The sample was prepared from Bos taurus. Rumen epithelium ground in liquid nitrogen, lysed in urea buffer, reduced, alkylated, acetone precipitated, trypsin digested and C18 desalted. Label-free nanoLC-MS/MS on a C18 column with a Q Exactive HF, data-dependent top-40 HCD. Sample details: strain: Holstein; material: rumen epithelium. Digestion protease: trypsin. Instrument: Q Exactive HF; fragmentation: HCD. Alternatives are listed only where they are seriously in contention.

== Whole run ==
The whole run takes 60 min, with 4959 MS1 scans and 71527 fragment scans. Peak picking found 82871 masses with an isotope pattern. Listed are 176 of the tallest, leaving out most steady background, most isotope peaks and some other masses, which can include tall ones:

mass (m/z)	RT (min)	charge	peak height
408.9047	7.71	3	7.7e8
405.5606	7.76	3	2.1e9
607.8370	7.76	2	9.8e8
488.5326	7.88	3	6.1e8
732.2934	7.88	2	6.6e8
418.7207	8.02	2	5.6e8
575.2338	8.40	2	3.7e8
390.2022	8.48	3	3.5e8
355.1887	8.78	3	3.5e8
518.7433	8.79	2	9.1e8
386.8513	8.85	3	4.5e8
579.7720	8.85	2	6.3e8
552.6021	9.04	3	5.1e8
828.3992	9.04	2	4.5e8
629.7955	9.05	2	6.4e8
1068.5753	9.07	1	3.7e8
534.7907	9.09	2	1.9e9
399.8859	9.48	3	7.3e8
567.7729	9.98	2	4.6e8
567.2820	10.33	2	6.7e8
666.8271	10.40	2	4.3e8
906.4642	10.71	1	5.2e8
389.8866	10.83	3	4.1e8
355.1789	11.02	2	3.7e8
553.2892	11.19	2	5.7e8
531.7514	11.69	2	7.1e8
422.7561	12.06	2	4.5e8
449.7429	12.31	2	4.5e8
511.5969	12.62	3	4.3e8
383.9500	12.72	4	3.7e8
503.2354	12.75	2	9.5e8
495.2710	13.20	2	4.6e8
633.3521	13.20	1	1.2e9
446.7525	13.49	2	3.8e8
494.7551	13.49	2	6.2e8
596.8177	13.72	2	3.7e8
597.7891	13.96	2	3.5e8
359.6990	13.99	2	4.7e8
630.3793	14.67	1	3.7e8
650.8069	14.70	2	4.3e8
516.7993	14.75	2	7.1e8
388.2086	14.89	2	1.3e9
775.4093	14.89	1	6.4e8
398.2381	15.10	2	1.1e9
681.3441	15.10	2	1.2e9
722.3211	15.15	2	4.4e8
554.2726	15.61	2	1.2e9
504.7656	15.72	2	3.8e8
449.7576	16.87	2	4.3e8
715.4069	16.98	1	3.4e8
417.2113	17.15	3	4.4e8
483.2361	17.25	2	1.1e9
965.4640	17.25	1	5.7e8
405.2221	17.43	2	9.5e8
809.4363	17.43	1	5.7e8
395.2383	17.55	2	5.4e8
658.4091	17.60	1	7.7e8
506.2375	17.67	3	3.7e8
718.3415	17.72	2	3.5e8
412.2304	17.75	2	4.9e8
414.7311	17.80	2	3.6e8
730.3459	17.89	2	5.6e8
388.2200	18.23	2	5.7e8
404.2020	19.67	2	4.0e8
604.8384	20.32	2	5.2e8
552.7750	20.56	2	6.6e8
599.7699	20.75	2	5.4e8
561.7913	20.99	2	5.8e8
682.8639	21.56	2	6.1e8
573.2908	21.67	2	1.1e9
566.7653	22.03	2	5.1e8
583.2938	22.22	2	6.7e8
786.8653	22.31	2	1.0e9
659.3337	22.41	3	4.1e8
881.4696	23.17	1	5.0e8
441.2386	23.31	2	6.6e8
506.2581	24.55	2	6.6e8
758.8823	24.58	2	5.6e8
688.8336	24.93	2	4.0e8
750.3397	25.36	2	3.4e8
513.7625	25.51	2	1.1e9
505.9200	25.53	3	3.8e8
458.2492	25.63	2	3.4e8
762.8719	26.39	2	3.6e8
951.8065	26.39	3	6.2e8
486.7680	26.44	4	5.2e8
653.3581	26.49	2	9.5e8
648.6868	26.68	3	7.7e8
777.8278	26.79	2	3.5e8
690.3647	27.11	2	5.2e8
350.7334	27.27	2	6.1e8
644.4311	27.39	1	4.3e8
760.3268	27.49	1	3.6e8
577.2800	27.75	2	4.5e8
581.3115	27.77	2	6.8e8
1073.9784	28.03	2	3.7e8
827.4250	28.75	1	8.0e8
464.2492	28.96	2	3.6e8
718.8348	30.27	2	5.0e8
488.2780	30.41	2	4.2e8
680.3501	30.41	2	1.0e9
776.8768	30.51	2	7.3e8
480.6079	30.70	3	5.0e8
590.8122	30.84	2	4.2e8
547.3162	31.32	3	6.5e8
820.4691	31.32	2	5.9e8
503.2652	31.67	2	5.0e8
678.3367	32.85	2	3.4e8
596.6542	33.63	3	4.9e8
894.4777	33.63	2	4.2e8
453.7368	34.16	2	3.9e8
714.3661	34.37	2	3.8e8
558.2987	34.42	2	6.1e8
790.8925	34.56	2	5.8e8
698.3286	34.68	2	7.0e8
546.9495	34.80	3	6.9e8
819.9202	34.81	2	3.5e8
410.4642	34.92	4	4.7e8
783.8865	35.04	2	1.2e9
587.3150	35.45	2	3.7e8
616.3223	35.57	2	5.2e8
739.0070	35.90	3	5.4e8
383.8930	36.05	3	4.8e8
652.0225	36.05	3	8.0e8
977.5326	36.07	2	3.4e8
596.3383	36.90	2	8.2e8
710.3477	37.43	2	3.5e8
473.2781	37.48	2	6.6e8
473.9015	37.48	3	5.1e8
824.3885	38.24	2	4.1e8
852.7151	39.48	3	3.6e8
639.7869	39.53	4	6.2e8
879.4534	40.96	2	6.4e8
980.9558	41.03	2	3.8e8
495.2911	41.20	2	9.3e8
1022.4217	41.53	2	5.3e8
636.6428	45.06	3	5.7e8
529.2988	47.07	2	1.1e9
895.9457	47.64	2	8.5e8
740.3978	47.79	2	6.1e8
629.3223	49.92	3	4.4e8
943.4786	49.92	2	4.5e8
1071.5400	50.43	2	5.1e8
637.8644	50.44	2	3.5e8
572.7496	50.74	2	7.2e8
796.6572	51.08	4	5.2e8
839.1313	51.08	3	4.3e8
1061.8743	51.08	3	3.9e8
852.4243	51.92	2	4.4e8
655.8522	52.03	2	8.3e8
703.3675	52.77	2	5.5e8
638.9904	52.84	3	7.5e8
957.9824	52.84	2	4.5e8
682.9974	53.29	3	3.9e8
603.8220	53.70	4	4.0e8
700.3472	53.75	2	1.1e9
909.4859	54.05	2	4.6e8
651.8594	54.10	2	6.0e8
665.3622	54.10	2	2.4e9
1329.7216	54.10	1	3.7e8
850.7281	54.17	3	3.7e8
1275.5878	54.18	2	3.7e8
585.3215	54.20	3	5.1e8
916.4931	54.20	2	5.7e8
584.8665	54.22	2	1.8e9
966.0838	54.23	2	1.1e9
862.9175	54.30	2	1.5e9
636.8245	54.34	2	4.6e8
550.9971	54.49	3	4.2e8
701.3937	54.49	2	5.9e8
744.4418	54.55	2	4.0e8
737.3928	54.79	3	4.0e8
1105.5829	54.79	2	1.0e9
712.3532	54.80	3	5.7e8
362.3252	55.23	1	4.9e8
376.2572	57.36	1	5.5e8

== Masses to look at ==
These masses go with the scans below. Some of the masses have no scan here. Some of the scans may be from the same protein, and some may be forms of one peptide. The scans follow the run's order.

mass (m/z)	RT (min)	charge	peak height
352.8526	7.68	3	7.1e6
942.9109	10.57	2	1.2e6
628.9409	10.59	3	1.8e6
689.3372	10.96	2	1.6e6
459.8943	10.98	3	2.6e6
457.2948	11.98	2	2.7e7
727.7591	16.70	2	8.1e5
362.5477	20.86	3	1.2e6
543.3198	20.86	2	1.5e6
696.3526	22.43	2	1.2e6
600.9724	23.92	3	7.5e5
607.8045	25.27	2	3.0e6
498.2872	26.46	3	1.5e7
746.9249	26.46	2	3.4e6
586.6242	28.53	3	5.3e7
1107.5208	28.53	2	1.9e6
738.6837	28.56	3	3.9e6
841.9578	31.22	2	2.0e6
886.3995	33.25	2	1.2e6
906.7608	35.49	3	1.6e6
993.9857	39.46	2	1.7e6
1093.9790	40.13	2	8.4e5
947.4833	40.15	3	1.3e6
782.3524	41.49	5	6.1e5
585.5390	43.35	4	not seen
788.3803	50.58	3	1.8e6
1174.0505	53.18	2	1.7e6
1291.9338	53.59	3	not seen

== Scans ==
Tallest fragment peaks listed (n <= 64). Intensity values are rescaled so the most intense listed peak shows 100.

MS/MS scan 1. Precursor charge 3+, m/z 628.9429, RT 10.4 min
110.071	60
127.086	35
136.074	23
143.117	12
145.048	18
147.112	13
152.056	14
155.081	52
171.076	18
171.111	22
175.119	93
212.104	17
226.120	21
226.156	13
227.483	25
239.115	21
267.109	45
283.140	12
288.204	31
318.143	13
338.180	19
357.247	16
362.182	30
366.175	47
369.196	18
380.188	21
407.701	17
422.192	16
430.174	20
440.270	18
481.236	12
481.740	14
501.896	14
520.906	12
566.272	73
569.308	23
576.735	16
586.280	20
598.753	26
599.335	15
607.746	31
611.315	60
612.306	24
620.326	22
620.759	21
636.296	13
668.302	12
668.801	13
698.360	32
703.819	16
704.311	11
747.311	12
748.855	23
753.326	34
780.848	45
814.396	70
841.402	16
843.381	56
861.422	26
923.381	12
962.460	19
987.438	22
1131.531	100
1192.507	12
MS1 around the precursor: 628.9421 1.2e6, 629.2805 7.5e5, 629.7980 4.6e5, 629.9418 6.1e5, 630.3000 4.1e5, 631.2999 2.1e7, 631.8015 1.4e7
Peaks accounted for:
mz,ion
175.119,y1+ +R
440.270,y3+ +HK
569.308,y4+ +E
698.360,y5+ +E
861.422,y6+ +Y
962.460,y7+ +T
481.740,y7++
1192.507,y9+ +DD
753.326,y12++ +PTD
267.109,b2+ +HE
380.188,b3+ +L
923.381,b8+
362.182,b3-H2O+
239.115,a2+
110.071,imm(H)
136.074,imm(Y)
ID: HELPTDDDTYEEHKR
Confidence: 0.90
Competing matches: none

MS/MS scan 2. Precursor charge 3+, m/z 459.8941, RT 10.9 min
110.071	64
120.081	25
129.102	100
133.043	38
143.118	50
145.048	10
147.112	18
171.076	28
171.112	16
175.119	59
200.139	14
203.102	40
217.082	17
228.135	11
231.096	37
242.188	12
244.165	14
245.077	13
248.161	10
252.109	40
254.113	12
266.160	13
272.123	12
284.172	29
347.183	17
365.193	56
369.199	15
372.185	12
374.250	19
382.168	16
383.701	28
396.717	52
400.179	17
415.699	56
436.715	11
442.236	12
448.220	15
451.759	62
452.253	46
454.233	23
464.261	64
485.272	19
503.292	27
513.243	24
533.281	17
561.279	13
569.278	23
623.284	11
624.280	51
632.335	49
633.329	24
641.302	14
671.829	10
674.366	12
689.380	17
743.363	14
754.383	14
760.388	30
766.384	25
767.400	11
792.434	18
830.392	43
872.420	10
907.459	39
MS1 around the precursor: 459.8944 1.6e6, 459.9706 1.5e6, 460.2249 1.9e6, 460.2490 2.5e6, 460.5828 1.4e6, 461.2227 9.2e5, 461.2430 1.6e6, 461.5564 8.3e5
Peaks accounted for:
mz,ion
147.112,y1+ +K
284.172,y2+ +H
513.243,y4+ +ND
641.302,y5+ +Q
754.383,y6+ +L
252.109,b2+ +HN
365.193,b3+ +I
464.261,b4+ +V
129.102,y1-H2O+
266.160,y2-H2O+
382.168,y3-NH3+
623.284,y5-H2O+
624.280,y5-NH3+
347.183,b3-H2O+
110.071,imm(H)
133.043,imm(C(cam))
ID: HNIVC[Carbamidomethyl]LQNDHK
Confidence: 0.99
Competing matches: none

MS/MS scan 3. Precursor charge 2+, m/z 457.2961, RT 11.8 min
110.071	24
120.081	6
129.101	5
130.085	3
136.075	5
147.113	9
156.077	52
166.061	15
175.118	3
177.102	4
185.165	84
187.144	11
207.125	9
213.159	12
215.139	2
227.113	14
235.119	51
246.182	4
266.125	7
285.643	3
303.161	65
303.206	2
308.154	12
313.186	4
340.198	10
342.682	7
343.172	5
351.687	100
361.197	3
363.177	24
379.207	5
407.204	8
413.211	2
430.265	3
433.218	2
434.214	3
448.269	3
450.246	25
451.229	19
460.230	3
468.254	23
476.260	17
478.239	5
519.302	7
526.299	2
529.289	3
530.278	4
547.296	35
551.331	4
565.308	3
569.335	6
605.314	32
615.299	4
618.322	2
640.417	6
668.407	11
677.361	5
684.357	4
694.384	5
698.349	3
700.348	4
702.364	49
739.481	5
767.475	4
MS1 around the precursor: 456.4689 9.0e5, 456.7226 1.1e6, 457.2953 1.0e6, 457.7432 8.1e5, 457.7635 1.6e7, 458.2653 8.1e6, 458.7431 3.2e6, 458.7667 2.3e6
Peaks accounted for: none
ID: no confident match

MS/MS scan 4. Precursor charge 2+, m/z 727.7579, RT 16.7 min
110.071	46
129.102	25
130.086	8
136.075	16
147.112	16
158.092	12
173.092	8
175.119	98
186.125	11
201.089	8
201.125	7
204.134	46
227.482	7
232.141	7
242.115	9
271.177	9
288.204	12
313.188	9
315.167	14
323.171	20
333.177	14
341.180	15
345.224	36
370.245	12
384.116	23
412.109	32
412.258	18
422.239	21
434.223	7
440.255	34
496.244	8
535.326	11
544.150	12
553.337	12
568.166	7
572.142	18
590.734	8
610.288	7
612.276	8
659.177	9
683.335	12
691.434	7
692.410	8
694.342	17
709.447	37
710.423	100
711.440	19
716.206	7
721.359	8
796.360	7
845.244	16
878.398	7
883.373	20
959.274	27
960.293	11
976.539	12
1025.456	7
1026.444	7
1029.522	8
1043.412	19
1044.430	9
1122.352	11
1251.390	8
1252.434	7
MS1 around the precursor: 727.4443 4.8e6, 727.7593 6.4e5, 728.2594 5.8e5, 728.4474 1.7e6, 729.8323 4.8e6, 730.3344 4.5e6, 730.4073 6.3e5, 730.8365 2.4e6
Peaks accounted for:
mz,ion
147.112,y1+ +K
204.134,y2+ +G
333.177,y3+ +E
496.244,y4+ +Y
610.288,y5+ +N
796.360,y7+ +GE
883.373,y8+ +S
1043.412,y9+ +C[Carbamidomethyl]
590.734,y10++ +H
412.109,b3+ +C[Pyro-carbamidomethyl]MH
572.142,b4+ +C[Carbamidomethyl]
659.177,b5+ +S
716.206,b6+ +G
845.244,b7+ +E
959.274,b8+ +N
1122.352,b9+ +Y
1251.390,b10+ +E
129.102,y1-H2O+
130.086,y1-NH3+
186.125,y2-H2O+
315.167,y3-H2O+
384.116,a3+
544.150,a4+
110.071,imm(H)
136.075,imm(Y)
ID: C[Pyro-carbamidomethyl]MHC[Carbamidomethyl]SGENYEGK
Confidence: 0.75
Competing matches: none

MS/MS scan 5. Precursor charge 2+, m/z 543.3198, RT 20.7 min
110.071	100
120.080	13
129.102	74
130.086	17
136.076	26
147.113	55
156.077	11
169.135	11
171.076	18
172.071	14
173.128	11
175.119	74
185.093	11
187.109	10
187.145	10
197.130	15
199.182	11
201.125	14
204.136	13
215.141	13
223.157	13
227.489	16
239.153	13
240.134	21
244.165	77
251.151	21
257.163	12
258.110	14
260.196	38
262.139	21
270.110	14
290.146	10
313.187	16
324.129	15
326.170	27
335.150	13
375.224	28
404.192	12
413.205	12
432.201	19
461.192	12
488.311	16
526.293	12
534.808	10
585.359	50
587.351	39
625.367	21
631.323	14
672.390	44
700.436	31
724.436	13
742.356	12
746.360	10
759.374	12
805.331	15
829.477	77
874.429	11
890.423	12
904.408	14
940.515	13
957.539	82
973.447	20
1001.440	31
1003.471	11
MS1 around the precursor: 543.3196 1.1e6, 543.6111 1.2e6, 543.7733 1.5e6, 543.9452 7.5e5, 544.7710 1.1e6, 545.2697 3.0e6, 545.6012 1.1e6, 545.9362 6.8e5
Peaks accounted for:
mz,ion
175.119,y1+ +R
587.351,y5+
700.436,y6+ +I
829.477,y7+ +E
957.539,y8+ +Q
257.163,b2+ +KQ
940.515,y8-NH3+
239.153,b2-H2O+
240.134,b2-NH3+
534.808,precursor-NH3++
ID: KQEIGILER
Confidence: 0.99
Competing matches: none

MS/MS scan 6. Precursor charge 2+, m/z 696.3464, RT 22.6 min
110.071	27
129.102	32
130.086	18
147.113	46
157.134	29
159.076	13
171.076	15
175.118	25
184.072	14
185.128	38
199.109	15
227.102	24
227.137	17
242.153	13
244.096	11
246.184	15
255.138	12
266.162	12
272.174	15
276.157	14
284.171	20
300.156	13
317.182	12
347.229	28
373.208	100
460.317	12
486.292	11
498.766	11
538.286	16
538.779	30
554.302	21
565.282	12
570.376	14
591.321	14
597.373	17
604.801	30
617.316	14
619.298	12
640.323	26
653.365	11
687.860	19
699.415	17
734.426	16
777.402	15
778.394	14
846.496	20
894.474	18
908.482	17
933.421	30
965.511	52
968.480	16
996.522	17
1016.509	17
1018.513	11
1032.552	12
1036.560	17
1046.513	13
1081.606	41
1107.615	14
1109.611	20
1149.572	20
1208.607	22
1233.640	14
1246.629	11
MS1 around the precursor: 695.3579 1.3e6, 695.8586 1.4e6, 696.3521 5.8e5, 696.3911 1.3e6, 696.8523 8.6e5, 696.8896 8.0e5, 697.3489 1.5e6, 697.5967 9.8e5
Peaks accounted for:
mz,ion
175.118,y1+ +R
272.174,y2+ +P
570.376,y5+ +GLK
699.415,y6+ +E
846.496,y7+ +F
1032.552,y9+ +DA
1233.640,y12+ +GGS
617.316,y12++
159.076,b2+ +SA
ID: SAGGSDAFEGLKPR
Confidence: 0.90
Competing matches: none

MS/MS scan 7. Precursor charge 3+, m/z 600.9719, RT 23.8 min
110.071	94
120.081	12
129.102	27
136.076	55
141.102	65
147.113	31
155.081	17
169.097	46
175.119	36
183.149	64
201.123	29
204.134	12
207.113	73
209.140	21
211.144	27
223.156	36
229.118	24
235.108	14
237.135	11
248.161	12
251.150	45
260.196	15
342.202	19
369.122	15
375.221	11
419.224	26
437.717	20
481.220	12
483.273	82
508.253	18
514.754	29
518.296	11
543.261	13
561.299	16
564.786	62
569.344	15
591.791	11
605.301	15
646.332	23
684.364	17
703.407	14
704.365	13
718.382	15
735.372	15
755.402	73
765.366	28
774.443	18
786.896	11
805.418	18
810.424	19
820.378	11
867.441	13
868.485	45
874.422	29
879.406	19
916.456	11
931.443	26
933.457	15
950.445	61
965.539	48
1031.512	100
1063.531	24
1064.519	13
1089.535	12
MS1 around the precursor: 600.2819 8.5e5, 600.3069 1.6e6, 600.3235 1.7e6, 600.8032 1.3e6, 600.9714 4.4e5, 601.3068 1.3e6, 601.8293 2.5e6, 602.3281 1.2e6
Peaks accounted for:
mz,ion
147.113,y1+ +K
931.443,y9+
786.896,y15++
229.118,b2+ +VE
342.202,b3+ +L
129.102,y1-H2O+
201.123,a2+
ID: VELDGKLDQDDAAVNAK
Confidence: 0.90
Competing matches: none
Probably co-isolated: AYPLADAHLTK, charge 2, m/z 600.32; its peaks: b2+ 235.108, y2+ 248.161, y5+ 569.344, y6+ 684.364, y7+ 755.402, y8+ 868.485, y9+ 965.539

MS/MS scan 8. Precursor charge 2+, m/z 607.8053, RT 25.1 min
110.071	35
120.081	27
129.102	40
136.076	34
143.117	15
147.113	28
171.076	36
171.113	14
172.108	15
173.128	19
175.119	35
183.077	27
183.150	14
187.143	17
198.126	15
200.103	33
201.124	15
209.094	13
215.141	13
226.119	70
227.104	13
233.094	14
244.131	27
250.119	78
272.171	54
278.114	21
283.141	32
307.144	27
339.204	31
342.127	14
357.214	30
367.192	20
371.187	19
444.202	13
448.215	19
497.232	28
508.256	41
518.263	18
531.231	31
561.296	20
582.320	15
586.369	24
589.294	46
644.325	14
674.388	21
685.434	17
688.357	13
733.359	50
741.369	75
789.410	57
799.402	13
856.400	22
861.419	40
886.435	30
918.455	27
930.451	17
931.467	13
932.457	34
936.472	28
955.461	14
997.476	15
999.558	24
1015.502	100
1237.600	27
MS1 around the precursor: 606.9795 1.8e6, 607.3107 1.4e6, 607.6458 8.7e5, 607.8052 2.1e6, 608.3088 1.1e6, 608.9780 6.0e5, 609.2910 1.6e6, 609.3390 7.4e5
Peaks accounted for:
mz,ion
175.119,y1+ +R
448.215,y4+ +SEG
561.296,y5+ +I
674.388,y6+ +I
789.410,y7+ +D
918.455,y8+ +E
1015.502,y9+ +P
508.256,y9++
200.103,b2+ +AQ
183.077,b2-NH3+
172.108,a2+
342.127,internal PED
ID: AQPEDIISEGR
Confidence: 0.99
Competing matches: none

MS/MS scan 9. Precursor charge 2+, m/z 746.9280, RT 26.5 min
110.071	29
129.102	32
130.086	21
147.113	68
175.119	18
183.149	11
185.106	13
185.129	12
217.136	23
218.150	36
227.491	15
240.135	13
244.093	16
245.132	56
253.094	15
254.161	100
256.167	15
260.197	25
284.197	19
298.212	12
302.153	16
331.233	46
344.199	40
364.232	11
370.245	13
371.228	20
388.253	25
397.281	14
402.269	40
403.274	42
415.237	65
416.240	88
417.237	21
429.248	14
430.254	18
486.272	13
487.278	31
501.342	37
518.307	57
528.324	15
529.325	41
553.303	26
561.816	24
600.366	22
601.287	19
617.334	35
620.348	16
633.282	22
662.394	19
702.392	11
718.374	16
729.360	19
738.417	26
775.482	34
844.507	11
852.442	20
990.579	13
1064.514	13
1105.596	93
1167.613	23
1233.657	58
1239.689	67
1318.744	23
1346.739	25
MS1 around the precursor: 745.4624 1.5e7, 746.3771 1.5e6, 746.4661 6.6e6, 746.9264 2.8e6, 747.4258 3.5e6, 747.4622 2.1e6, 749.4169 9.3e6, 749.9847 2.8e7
Peaks accounted for:
mz,ion
147.113,y1+ +K
260.197,y2+ +I
388.253,y3+ +Q
718.374,y6+ +SQD
1239.689,y11+
620.348,y11++
254.161,b2+ +PR
662.394,b6+
775.482,b7+ +L
990.579,b9+ +SQ
1105.596,b10+ +D
553.303,b10++
1233.657,b11+ +Q
617.334,b11++
1346.739,b12+ +I
129.102,y1-H2O+
130.086,y1-NH3+
370.245,y3-H2O+
371.228,y3-NH3+
430.254,b4-H2O+
844.507,b8-H2O+
487.278,b9-NH3++
1318.744,a12+
738.417,precursor-NH3++
244.093,internal QD
ID: PRPPTLLSQDQIK
Confidence: 0.99
Competing matches: none

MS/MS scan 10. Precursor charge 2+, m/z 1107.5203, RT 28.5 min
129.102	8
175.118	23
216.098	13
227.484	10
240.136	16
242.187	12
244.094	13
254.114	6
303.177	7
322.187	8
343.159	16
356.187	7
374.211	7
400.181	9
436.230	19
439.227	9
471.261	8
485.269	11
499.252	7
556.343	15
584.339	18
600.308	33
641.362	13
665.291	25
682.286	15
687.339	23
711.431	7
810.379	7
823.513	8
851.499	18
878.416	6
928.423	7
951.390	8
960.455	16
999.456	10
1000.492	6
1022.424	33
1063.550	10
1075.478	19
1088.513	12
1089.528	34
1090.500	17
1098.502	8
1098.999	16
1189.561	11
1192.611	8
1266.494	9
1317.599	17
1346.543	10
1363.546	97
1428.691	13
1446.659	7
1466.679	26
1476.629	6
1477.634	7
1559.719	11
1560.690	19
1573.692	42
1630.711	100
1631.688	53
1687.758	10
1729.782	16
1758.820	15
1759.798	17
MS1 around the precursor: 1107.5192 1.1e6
Peaks accounted for:
mz,ion
175.118,y1+ +R
303.177,y2+ +Q
374.211,y3+ +A
600.308,y5+ +PE
687.339,y6+ +S
960.455,y8+ +C[Carbamidomethyl]L
1075.478,y9+ +D
1317.599,y11+ +EI
1559.719,y13+ +NQ
1687.758,y14+ +Q
1758.820,y15+ +A
999.456,y18++ +PAA
216.098,b2+ +TN
878.416,b9-H2O+
1098.502,precursor-NH3++
1098.999,precursor-NH3++ M+1
ID: TNPAAAQNQEIDC[Carbamidomethyl]LSPEAQR at M+1
Confidence: 0.98
Competing matches: none

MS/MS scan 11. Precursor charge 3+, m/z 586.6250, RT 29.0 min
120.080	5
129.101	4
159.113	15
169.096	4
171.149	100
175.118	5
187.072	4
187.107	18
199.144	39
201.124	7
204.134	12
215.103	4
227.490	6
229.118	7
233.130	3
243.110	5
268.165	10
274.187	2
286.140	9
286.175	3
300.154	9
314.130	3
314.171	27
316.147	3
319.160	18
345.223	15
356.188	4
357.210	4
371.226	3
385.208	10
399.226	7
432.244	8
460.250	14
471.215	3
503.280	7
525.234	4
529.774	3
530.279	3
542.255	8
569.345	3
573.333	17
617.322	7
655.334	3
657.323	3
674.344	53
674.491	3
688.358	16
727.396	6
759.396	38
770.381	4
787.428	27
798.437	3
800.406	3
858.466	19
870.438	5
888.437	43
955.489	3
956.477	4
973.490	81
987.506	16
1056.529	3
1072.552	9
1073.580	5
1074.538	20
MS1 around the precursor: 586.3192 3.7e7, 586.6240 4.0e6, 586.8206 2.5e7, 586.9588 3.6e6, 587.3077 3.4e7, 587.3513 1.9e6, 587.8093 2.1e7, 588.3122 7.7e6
Peaks accounted for: none
ID: unknown

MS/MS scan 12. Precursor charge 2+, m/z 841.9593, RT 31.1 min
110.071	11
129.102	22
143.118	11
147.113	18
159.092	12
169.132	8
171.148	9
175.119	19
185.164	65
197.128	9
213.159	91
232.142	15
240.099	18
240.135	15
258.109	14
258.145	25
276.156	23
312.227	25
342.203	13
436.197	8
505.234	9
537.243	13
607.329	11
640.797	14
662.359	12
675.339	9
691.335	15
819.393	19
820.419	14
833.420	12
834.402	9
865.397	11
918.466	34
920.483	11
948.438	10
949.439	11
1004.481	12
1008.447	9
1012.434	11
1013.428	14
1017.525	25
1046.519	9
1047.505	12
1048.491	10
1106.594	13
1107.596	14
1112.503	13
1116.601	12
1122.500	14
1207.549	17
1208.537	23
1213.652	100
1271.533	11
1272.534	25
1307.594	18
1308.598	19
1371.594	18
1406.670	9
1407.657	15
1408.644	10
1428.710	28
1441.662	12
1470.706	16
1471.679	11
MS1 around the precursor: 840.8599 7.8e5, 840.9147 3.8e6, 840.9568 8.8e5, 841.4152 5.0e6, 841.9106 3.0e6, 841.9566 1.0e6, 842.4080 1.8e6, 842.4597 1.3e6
Peaks accounted for:
mz,ion
175.119,y1+ +R
232.142,y2+ +G
505.234,y5+ +GTD
691.335,y7+ +SV
819.393,y8+ +Q
918.466,y9+ +V
1017.525,y10+ +V
1116.601,y11+ +V
1213.652,y12+ +P
607.329,y12++
213.159,b2+ +VL
342.203,b3+ +E
662.359,y13-H2O++
185.164,a2+
240.135,internal VGT-H2O
258.145,internal VGT
ID: VLEQPVVVQSVGTDGR
Confidence: 0.99
Competing matches: none

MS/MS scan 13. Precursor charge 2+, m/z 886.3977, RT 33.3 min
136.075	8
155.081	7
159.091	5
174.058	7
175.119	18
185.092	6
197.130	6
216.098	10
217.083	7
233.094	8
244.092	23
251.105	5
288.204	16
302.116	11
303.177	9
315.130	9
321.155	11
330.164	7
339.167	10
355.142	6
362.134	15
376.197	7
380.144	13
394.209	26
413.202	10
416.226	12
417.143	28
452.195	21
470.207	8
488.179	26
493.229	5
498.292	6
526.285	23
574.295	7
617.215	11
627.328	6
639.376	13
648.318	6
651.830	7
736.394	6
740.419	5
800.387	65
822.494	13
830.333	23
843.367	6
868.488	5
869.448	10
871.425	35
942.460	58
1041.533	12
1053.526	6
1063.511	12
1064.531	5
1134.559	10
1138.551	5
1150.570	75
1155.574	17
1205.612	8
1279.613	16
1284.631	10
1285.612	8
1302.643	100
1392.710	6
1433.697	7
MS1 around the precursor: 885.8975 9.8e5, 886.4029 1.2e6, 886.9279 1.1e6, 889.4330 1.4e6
Peaks accounted for:
mz,ion
175.119,y1+ +R
303.177,y2+ +Q
574.295,y5+ +AAE
800.387,y7+ +PE
871.425,y8+ +A
942.460,y9+ +A
1041.533,y10+ +V
1155.574,y11+ +N
174.058,b1+ +[Acetyl]-M
302.116,b2+ +Q
417.143,b3+ +D
488.179,b4+ +A
830.333,b7+ +ENV
1138.551,y11-NH3+
315.130,internal QDA
ID: [Acetyl]-MQDAENVAAPEAAEQR
Confidence: 0.99
Competing matches: none

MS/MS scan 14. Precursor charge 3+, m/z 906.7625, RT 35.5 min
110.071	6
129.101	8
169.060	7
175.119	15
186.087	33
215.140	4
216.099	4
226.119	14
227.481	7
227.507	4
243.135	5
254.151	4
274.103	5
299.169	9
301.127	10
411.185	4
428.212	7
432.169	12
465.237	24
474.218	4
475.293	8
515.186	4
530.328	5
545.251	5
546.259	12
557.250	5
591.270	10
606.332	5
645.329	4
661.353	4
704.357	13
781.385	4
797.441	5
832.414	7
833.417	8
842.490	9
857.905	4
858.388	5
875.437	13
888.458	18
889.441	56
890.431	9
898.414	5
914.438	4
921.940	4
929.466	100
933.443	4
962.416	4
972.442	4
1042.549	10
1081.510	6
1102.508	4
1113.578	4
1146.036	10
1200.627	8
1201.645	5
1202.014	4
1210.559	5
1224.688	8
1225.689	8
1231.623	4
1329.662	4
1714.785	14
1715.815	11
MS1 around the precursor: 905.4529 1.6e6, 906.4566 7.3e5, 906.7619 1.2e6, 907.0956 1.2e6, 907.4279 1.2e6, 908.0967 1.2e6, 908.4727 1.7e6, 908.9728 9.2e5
Peaks accounted for:
mz,ion
175.119,y1+ +R
591.270,y5+
704.357,y6+ +I
832.414,y7+ +Q
929.466,y8+ +P
465.237,y8++
1042.549,y9+ +L
1113.578,y10+ +A
1200.627,y11+ +S
1329.662,y12+ +E
1714.785,y15+ +PC[Carbamidomethyl]Q
857.905,y15++
921.940,y16++ +K
1081.510,y19++ +MST
1146.036,y20++ +E
1210.559,y21++ +E
186.087,b2+ +AN
299.169,b3+ +L
428.212,b4+ +E
557.250,b5+ +E
169.060,b2-NH3+
411.185,b4-NH3+
215.140,internal LE-CO
226.119,internal PQ
243.135,internal LE
833.417,y7+ M+1
ID: ANLEEMSTKPC[Carbamidomethyl]QESALPQISEAER
Confidence: 0.99
Competing matches: none

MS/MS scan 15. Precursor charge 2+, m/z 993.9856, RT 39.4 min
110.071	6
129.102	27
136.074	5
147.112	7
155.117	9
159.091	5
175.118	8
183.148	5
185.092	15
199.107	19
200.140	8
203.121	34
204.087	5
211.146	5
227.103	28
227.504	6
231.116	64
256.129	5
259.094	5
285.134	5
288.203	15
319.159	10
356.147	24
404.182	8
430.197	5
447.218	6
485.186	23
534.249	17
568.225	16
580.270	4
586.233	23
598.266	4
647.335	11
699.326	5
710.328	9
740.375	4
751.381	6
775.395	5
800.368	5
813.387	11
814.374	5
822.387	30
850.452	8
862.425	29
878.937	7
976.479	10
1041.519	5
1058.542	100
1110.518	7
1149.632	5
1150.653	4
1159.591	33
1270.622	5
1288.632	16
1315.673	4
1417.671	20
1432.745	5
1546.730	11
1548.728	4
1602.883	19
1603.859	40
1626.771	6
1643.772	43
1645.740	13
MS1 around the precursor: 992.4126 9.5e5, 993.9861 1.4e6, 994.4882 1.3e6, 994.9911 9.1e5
Peaks accounted for:
mz,ion
147.112,y1+ +K
319.159,y3+ +GD
447.218,y4+ +Q
534.249,y5+ +S
647.335,y6+ +L
775.395,y7+ +Q
862.425,y8+ +S
1058.542,y10+ +PV
1159.591,y11+ +T
1288.632,y12+ +E
1417.671,y13+ +E
1546.730,y14+ +E
1643.772,y15+ +P
822.387,y15++
878.937,y16++ +L
231.116,b2+ +VM
129.102,y1-H2O+
430.197,y4-NH3+
1041.519,y10-NH3+
1270.622,y12-H2O+
813.387,y15-H2O++
203.121,a2+
199.107,internal TP
227.103,internal PE
356.147,internal PEE
485.186,internal PEEE
586.233,internal PEEET
ID: VMLPEEETPVSQLSQGDK
Confidence: 0.99
Competing matches: none

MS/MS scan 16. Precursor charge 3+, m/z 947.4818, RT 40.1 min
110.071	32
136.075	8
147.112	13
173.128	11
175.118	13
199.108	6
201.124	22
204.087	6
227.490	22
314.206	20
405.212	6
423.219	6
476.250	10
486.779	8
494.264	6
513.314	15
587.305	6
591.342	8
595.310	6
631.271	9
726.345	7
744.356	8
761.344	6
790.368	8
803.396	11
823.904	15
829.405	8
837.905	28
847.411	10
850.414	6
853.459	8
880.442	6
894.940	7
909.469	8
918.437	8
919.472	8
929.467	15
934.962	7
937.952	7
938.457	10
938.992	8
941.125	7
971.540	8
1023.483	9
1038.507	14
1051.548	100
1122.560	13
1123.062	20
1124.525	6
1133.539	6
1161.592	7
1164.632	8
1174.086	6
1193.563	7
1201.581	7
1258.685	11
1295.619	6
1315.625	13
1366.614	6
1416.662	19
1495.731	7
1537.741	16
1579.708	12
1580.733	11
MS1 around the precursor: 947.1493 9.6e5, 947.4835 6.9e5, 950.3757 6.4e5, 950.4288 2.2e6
Peaks accounted for:
mz,ion
175.118,y1+ +R
587.305,y4+ +FHQ
1023.483,y7+ +C[Carbamidomethyl]YI
1122.560,y8+ +V
1366.614,y10+ +DE
829.405,y12++ +YK
971.540,b8+
591.342,b10++ +PL
110.071,imm(H)
136.075,imm(Y)
ID: RLPPLQEHPLYKDEVC[Carbamidomethyl]YIFHQR at M+2
Confidence: 0.85
Competing matches: none

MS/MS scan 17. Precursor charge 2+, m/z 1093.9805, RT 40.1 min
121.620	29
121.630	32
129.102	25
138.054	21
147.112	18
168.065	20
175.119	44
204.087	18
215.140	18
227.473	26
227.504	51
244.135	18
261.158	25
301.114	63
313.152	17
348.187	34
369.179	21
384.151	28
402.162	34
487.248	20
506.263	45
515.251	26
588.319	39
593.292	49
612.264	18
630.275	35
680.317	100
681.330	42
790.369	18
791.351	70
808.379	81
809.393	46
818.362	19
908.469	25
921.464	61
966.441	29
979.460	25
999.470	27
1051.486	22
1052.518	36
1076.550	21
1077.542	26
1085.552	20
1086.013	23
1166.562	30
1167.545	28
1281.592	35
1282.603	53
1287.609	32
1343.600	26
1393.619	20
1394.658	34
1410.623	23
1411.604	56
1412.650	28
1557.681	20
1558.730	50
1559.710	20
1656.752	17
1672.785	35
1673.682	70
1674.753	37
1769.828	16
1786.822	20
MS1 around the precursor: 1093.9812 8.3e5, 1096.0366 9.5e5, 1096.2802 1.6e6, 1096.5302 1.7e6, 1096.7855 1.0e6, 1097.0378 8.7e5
Peaks accounted for:
mz,ion
147.112,y1+ +K
261.158,y2+ +N
348.187,y3+ +S
506.263,y5+ +GT
593.292,y6+ +S
680.317,y7+ +S
808.379,y8+ +Q
921.464,y9+ +I
1052.518,y10+ +M
1166.562,y11+ +N
1281.592,y12+ +D
1410.623,y13+ +E
1557.681,y14+ +F
301.114,b4+
402.162,b5+ +T
515.251,b6+ +L
630.275,b7+ +D
129.102,y1-H2O+
790.369,y8-H2O+
791.351,y8-NH3+
384.151,b5-H2O+
612.264,b7-H2O+
215.140,internal TL
1282.603,y12+ M+1
ID: AGGDTLDFEDNMIQSSGTSNK
Confidence: 0.99
Competing matches: none

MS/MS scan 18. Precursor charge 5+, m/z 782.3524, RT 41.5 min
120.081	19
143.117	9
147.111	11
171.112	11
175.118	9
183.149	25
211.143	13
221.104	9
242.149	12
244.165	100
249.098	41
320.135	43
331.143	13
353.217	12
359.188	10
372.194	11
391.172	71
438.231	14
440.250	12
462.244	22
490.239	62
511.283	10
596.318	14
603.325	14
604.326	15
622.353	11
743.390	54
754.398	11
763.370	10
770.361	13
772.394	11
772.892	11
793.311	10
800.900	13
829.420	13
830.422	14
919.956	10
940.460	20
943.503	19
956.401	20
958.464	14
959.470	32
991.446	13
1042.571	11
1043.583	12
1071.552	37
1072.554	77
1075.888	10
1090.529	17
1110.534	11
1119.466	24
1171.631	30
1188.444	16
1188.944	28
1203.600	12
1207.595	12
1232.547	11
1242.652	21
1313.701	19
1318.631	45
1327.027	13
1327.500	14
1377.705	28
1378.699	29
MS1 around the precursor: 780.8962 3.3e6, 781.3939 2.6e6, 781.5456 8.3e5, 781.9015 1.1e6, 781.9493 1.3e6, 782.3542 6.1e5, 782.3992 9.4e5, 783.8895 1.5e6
Peaks accounted for: none
ID: no peptide assigned

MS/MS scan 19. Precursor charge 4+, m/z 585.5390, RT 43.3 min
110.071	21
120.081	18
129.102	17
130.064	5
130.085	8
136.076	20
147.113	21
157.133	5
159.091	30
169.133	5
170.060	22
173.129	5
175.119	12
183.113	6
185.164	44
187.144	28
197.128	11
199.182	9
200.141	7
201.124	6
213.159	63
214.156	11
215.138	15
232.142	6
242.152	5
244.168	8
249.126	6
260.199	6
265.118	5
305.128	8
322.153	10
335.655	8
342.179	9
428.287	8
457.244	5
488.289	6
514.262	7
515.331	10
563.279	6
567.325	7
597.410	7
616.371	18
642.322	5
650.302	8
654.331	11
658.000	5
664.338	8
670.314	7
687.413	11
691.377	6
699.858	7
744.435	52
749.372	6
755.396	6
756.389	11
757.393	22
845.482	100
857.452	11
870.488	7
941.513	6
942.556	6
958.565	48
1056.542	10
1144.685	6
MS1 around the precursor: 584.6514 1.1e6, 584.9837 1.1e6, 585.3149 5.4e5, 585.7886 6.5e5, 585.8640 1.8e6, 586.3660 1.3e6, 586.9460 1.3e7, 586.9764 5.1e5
Peaks accounted for:
mz,ion
147.113,y1+ +K
1144.685,y10+
857.452,y15++
129.102,y1-H2O+
130.085,y1-NH3+
322.153,a2+
110.071,imm(H)
120.081,imm(F)
136.076,imm(Y)
159.091,imm(W)
ID: WYEFSGC[Carbamidomethyl]HQIGSLRPFVQK
Confidence: 0.60
Competing matches: none
Probably co-isolated: VLITGATGLLGR, charge 2, m/z 585.86; its peaks: y1+ 175.119, b2+ 213.159, y2+ 232.142, y5+ 515.331, y7+ 687.413, y8+ 744.435, y9+ 845.482, y10+ 958.565

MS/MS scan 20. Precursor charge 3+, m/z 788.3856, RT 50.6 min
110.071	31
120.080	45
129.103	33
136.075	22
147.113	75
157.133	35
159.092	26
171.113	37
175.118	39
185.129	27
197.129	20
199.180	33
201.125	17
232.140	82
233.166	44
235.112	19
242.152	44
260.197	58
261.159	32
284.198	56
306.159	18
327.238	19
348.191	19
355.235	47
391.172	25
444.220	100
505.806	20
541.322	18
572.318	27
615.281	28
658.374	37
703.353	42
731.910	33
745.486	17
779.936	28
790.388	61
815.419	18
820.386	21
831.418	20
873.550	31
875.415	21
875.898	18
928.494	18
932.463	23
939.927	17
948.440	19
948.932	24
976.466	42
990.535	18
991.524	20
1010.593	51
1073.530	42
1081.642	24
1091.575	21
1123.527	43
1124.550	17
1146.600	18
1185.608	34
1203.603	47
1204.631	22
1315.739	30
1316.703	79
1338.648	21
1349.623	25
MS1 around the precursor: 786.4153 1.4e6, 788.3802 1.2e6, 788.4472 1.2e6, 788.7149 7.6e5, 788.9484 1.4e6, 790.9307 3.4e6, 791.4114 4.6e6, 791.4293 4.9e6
Peaks accounted for:
mz,ion
175.118,y1+ +R
232.140,y2+ +G
444.220,y4+ +PD
572.318,y5+ +K
703.353,y6+ +M
790.388,y7+ +S
976.466,y8+ +W
1123.527,y9+ +F
1338.648,y11+ +SQ
171.113,b2+ +LG
284.198,b3+ +L
355.235,b4+ +A
327.238,a4+
242.152,internal GLA
120.080,imm(F)
159.092,imm(W)
ID: LGLALEQNADSQFWSMKPDGR
Confidence: 0.99
Competing matches: none

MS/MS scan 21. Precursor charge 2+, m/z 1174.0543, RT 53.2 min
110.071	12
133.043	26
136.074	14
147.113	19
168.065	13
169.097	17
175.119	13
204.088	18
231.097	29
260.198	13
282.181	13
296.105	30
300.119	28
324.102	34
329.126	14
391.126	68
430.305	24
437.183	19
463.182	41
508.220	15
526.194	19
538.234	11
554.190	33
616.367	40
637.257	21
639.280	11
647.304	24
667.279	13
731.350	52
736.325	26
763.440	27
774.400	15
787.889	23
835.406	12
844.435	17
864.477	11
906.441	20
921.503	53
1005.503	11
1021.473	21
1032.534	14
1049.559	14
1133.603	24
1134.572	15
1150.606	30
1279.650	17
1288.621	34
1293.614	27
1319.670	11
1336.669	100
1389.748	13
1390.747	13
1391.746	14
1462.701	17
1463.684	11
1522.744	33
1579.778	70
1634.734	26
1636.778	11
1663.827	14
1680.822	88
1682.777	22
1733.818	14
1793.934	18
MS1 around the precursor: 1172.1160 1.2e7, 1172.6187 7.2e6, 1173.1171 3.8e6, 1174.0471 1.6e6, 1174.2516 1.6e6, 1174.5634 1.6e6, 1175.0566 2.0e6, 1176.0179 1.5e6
Peaks accounted for:
mz,ion
147.113,y1+ +K
260.198,y2+ +L
430.305,y4+ +GL
616.367,y6+ +GE
763.440,y7+ +F
864.477,y8+ +T
921.503,y9+ +G
1049.559,y10+ +Q
1150.606,y11+ +T
1279.650,y12+ +E
1336.669,y13+ +G
1522.744,y14+ +W
1579.778,y15+ +G
1680.822,y16+ +T
1793.934,y17+ +I
231.097,b2+ +TE
391.126,b3+ +C[Carbamidomethyl]
554.190,b4+ +Y
667.279,b5+ +I
1032.534,y10-NH3+
1133.603,y11-NH3+
1319.670,y13-NH3+
526.194,a4+
639.280,a5+
296.105,internal C[Carbamidomethyl]Y-CO
324.102,internal C[Carbamidomethyl]Y
437.183,internal C[Carbamidomethyl]YI
538.234,internal C[Carbamidomethyl]YIT
133.043,imm(C(cam))
136.074,imm(Y)
ID: TEC[Carbamidomethyl]YITGWGETQGTFGEGLLK
Confidence: 0.99
Competing matches: none

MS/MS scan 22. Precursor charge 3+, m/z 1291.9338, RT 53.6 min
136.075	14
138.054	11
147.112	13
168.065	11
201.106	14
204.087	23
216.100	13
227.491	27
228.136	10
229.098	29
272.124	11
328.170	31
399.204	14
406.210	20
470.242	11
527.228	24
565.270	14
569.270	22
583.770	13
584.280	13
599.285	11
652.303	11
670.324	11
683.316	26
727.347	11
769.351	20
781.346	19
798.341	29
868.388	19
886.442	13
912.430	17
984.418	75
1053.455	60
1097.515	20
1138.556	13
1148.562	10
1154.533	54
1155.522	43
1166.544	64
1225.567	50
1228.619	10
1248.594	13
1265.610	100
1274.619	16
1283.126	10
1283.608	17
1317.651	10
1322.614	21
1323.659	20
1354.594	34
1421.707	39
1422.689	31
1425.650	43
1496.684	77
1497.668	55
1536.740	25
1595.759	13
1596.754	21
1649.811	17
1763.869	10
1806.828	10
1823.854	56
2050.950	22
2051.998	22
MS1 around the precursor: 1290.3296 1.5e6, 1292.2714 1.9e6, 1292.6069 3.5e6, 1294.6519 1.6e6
Peaks accounted for:
mz,ion
147.112,y1+ +K
406.210,y3+ +C[Carbamidomethyl]V
569.270,y4+ +Y
683.316,y5+ +N
798.341,y6+ +D
984.418,y7+ +W
1097.515,y8+ +I
1154.533,y9+ +G
1225.567,y10+ +A
1354.594,y11+ +E
1425.650,y12+ +A
1496.684,y13+ +A
1595.759,y14+ +V
1823.854,y16+ +PM
912.430,y16++
228.136,b2+ +VQ
565.270,b5+ +AEH
652.303,b6+ +S
781.346,b7+ +E
868.388,b8+ +S
1053.455,b10+ +GQ
527.228,b10++
1166.544,b11+ +L
583.770,b11++
1265.610,b12+ +V
1322.614,b13+ +G
1421.707,b14+ +V
1536.740,b15+ +D
1649.811,b16+ +L
1763.869,b17+ +N
2050.950,b20+ +TGE
1806.828,y16-NH3+
1248.594,b12-NH3+
201.106,internal PM-CO
216.100,internal NT
229.098,internal PM
272.124,internal GVD
328.170,internal PMV
399.204,internal PMVA
470.242,internal PMVAA
599.285,internal PMVAAE
136.075,imm(Y)
1596.754,y14+ M+1
ID: VQAEHSESGQLVGVDLNTGEPMVAAEAGIWDNYC[Carbamidomethyl]VK
Confidence: 0.99
Competing matches: none

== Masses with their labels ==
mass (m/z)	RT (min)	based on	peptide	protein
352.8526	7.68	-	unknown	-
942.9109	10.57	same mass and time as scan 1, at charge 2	HELPTDDDTYEEHKR	RNF181
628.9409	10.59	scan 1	HELPTDDDTYEEHKR	RNF181
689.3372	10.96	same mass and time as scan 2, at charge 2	HNIVC[Carbamidomethyl]LQNDHK	PSMD9
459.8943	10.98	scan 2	HNIVC[Carbamidomethyl]LQNDHK	PSMD9
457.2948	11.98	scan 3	unknown	-
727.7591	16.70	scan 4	C[Pyro-carbamidomethyl]MHC[Carbamidomethyl]SGENYEGK (uncertain)	PLG, if the peptide is right
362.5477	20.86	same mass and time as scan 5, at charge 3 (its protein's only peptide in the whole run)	KQEIGILER	DAPL1 (rests on one peptide)
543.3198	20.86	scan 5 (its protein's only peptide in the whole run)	KQEIGILER	DAPL1 (rests on one peptide)
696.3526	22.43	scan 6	SAGGSDAFEGLKPR	CRYBG1
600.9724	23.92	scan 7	VELDGKLDQDDAAVNAK	LRRFIP1
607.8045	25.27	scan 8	AQPEDIISEGR	MPST
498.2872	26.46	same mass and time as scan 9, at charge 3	PRPPTLLSQDQIK	EIF3B
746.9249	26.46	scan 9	PRPPTLLSQDQIK	EIF3B
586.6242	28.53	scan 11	unknown	-
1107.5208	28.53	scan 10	TNPAAAQNQEIDC[Carbamidomethyl]LSPEAQR at M+1	LRRFIP1
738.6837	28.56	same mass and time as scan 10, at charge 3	TNPAAAQNQEIDC[Carbamidomethyl]LSPEAQR at M+1	LRRFIP1
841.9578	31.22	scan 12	VLEQPVVVQSVGTDGR	MRPL37
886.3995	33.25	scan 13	[Acetyl]-MQDAENVAAPEAAEQR	EIF3B
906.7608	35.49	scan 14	ANLEEMSTKPC[Carbamidomethyl]QESALPQISEAER	LRRFIP1
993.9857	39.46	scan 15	VMLPEEETPVSQLSQGDK	CRYBG1
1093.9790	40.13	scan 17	AGGDTLDFEDNMIQSSGTSNK	LRRFIP1
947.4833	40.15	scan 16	RLPPLQEHPLYKDEVC[Carbamidomethyl]YIFHQR at M+2	MRPL37
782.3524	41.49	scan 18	unknown	-
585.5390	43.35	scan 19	WYEFSGC[Carbamidomethyl]HQIGSLRPFVQK (uncertain)	CRYBG1, if the peptide is right
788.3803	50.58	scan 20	LGLALEQNADSQFWSMKPDGR	CRYBG1
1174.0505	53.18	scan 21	TEC[Carbamidomethyl]YITGWGETQGTFGEGLLK	PLG
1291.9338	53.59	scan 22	VQAEHSESGQLVGVDLNTGEPMVAAEAGIWDNYC[Carbamidomethyl]VK	CCT6A

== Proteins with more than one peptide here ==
- Scans 6, 15 and 20: 3 peptides of Crystallin beta-gamma domain containing 1 (CRYBG1, A0A3Q1MCW7). These scans cover residues 607-620, 748-765 and 2055-2075 of its 2118 residues. Scan 19 may belong here too.
- Scans 7, 10, 14 and 17: 4 peptides of LRR binding FLII interacting protein 1 (LRRFIP1, A0A3Q1LK06). These scans cover residues 2-21, 429-452 and 696-733 of its 846 residues.
- Scans 9 and 13: 2 peptides of Eukaryotic translation initiation factor 3 subunit B (EIF3B, A7MB16). These scans cover residues 1-16 and 678-690 of its 786 residues.
- Scans 12 and 16: 2 peptides of Large ribosomal subunit protein mL37 (MRPL37, A4FUC0). These scans cover residues 89-110 and 335-350 of its 423 residues.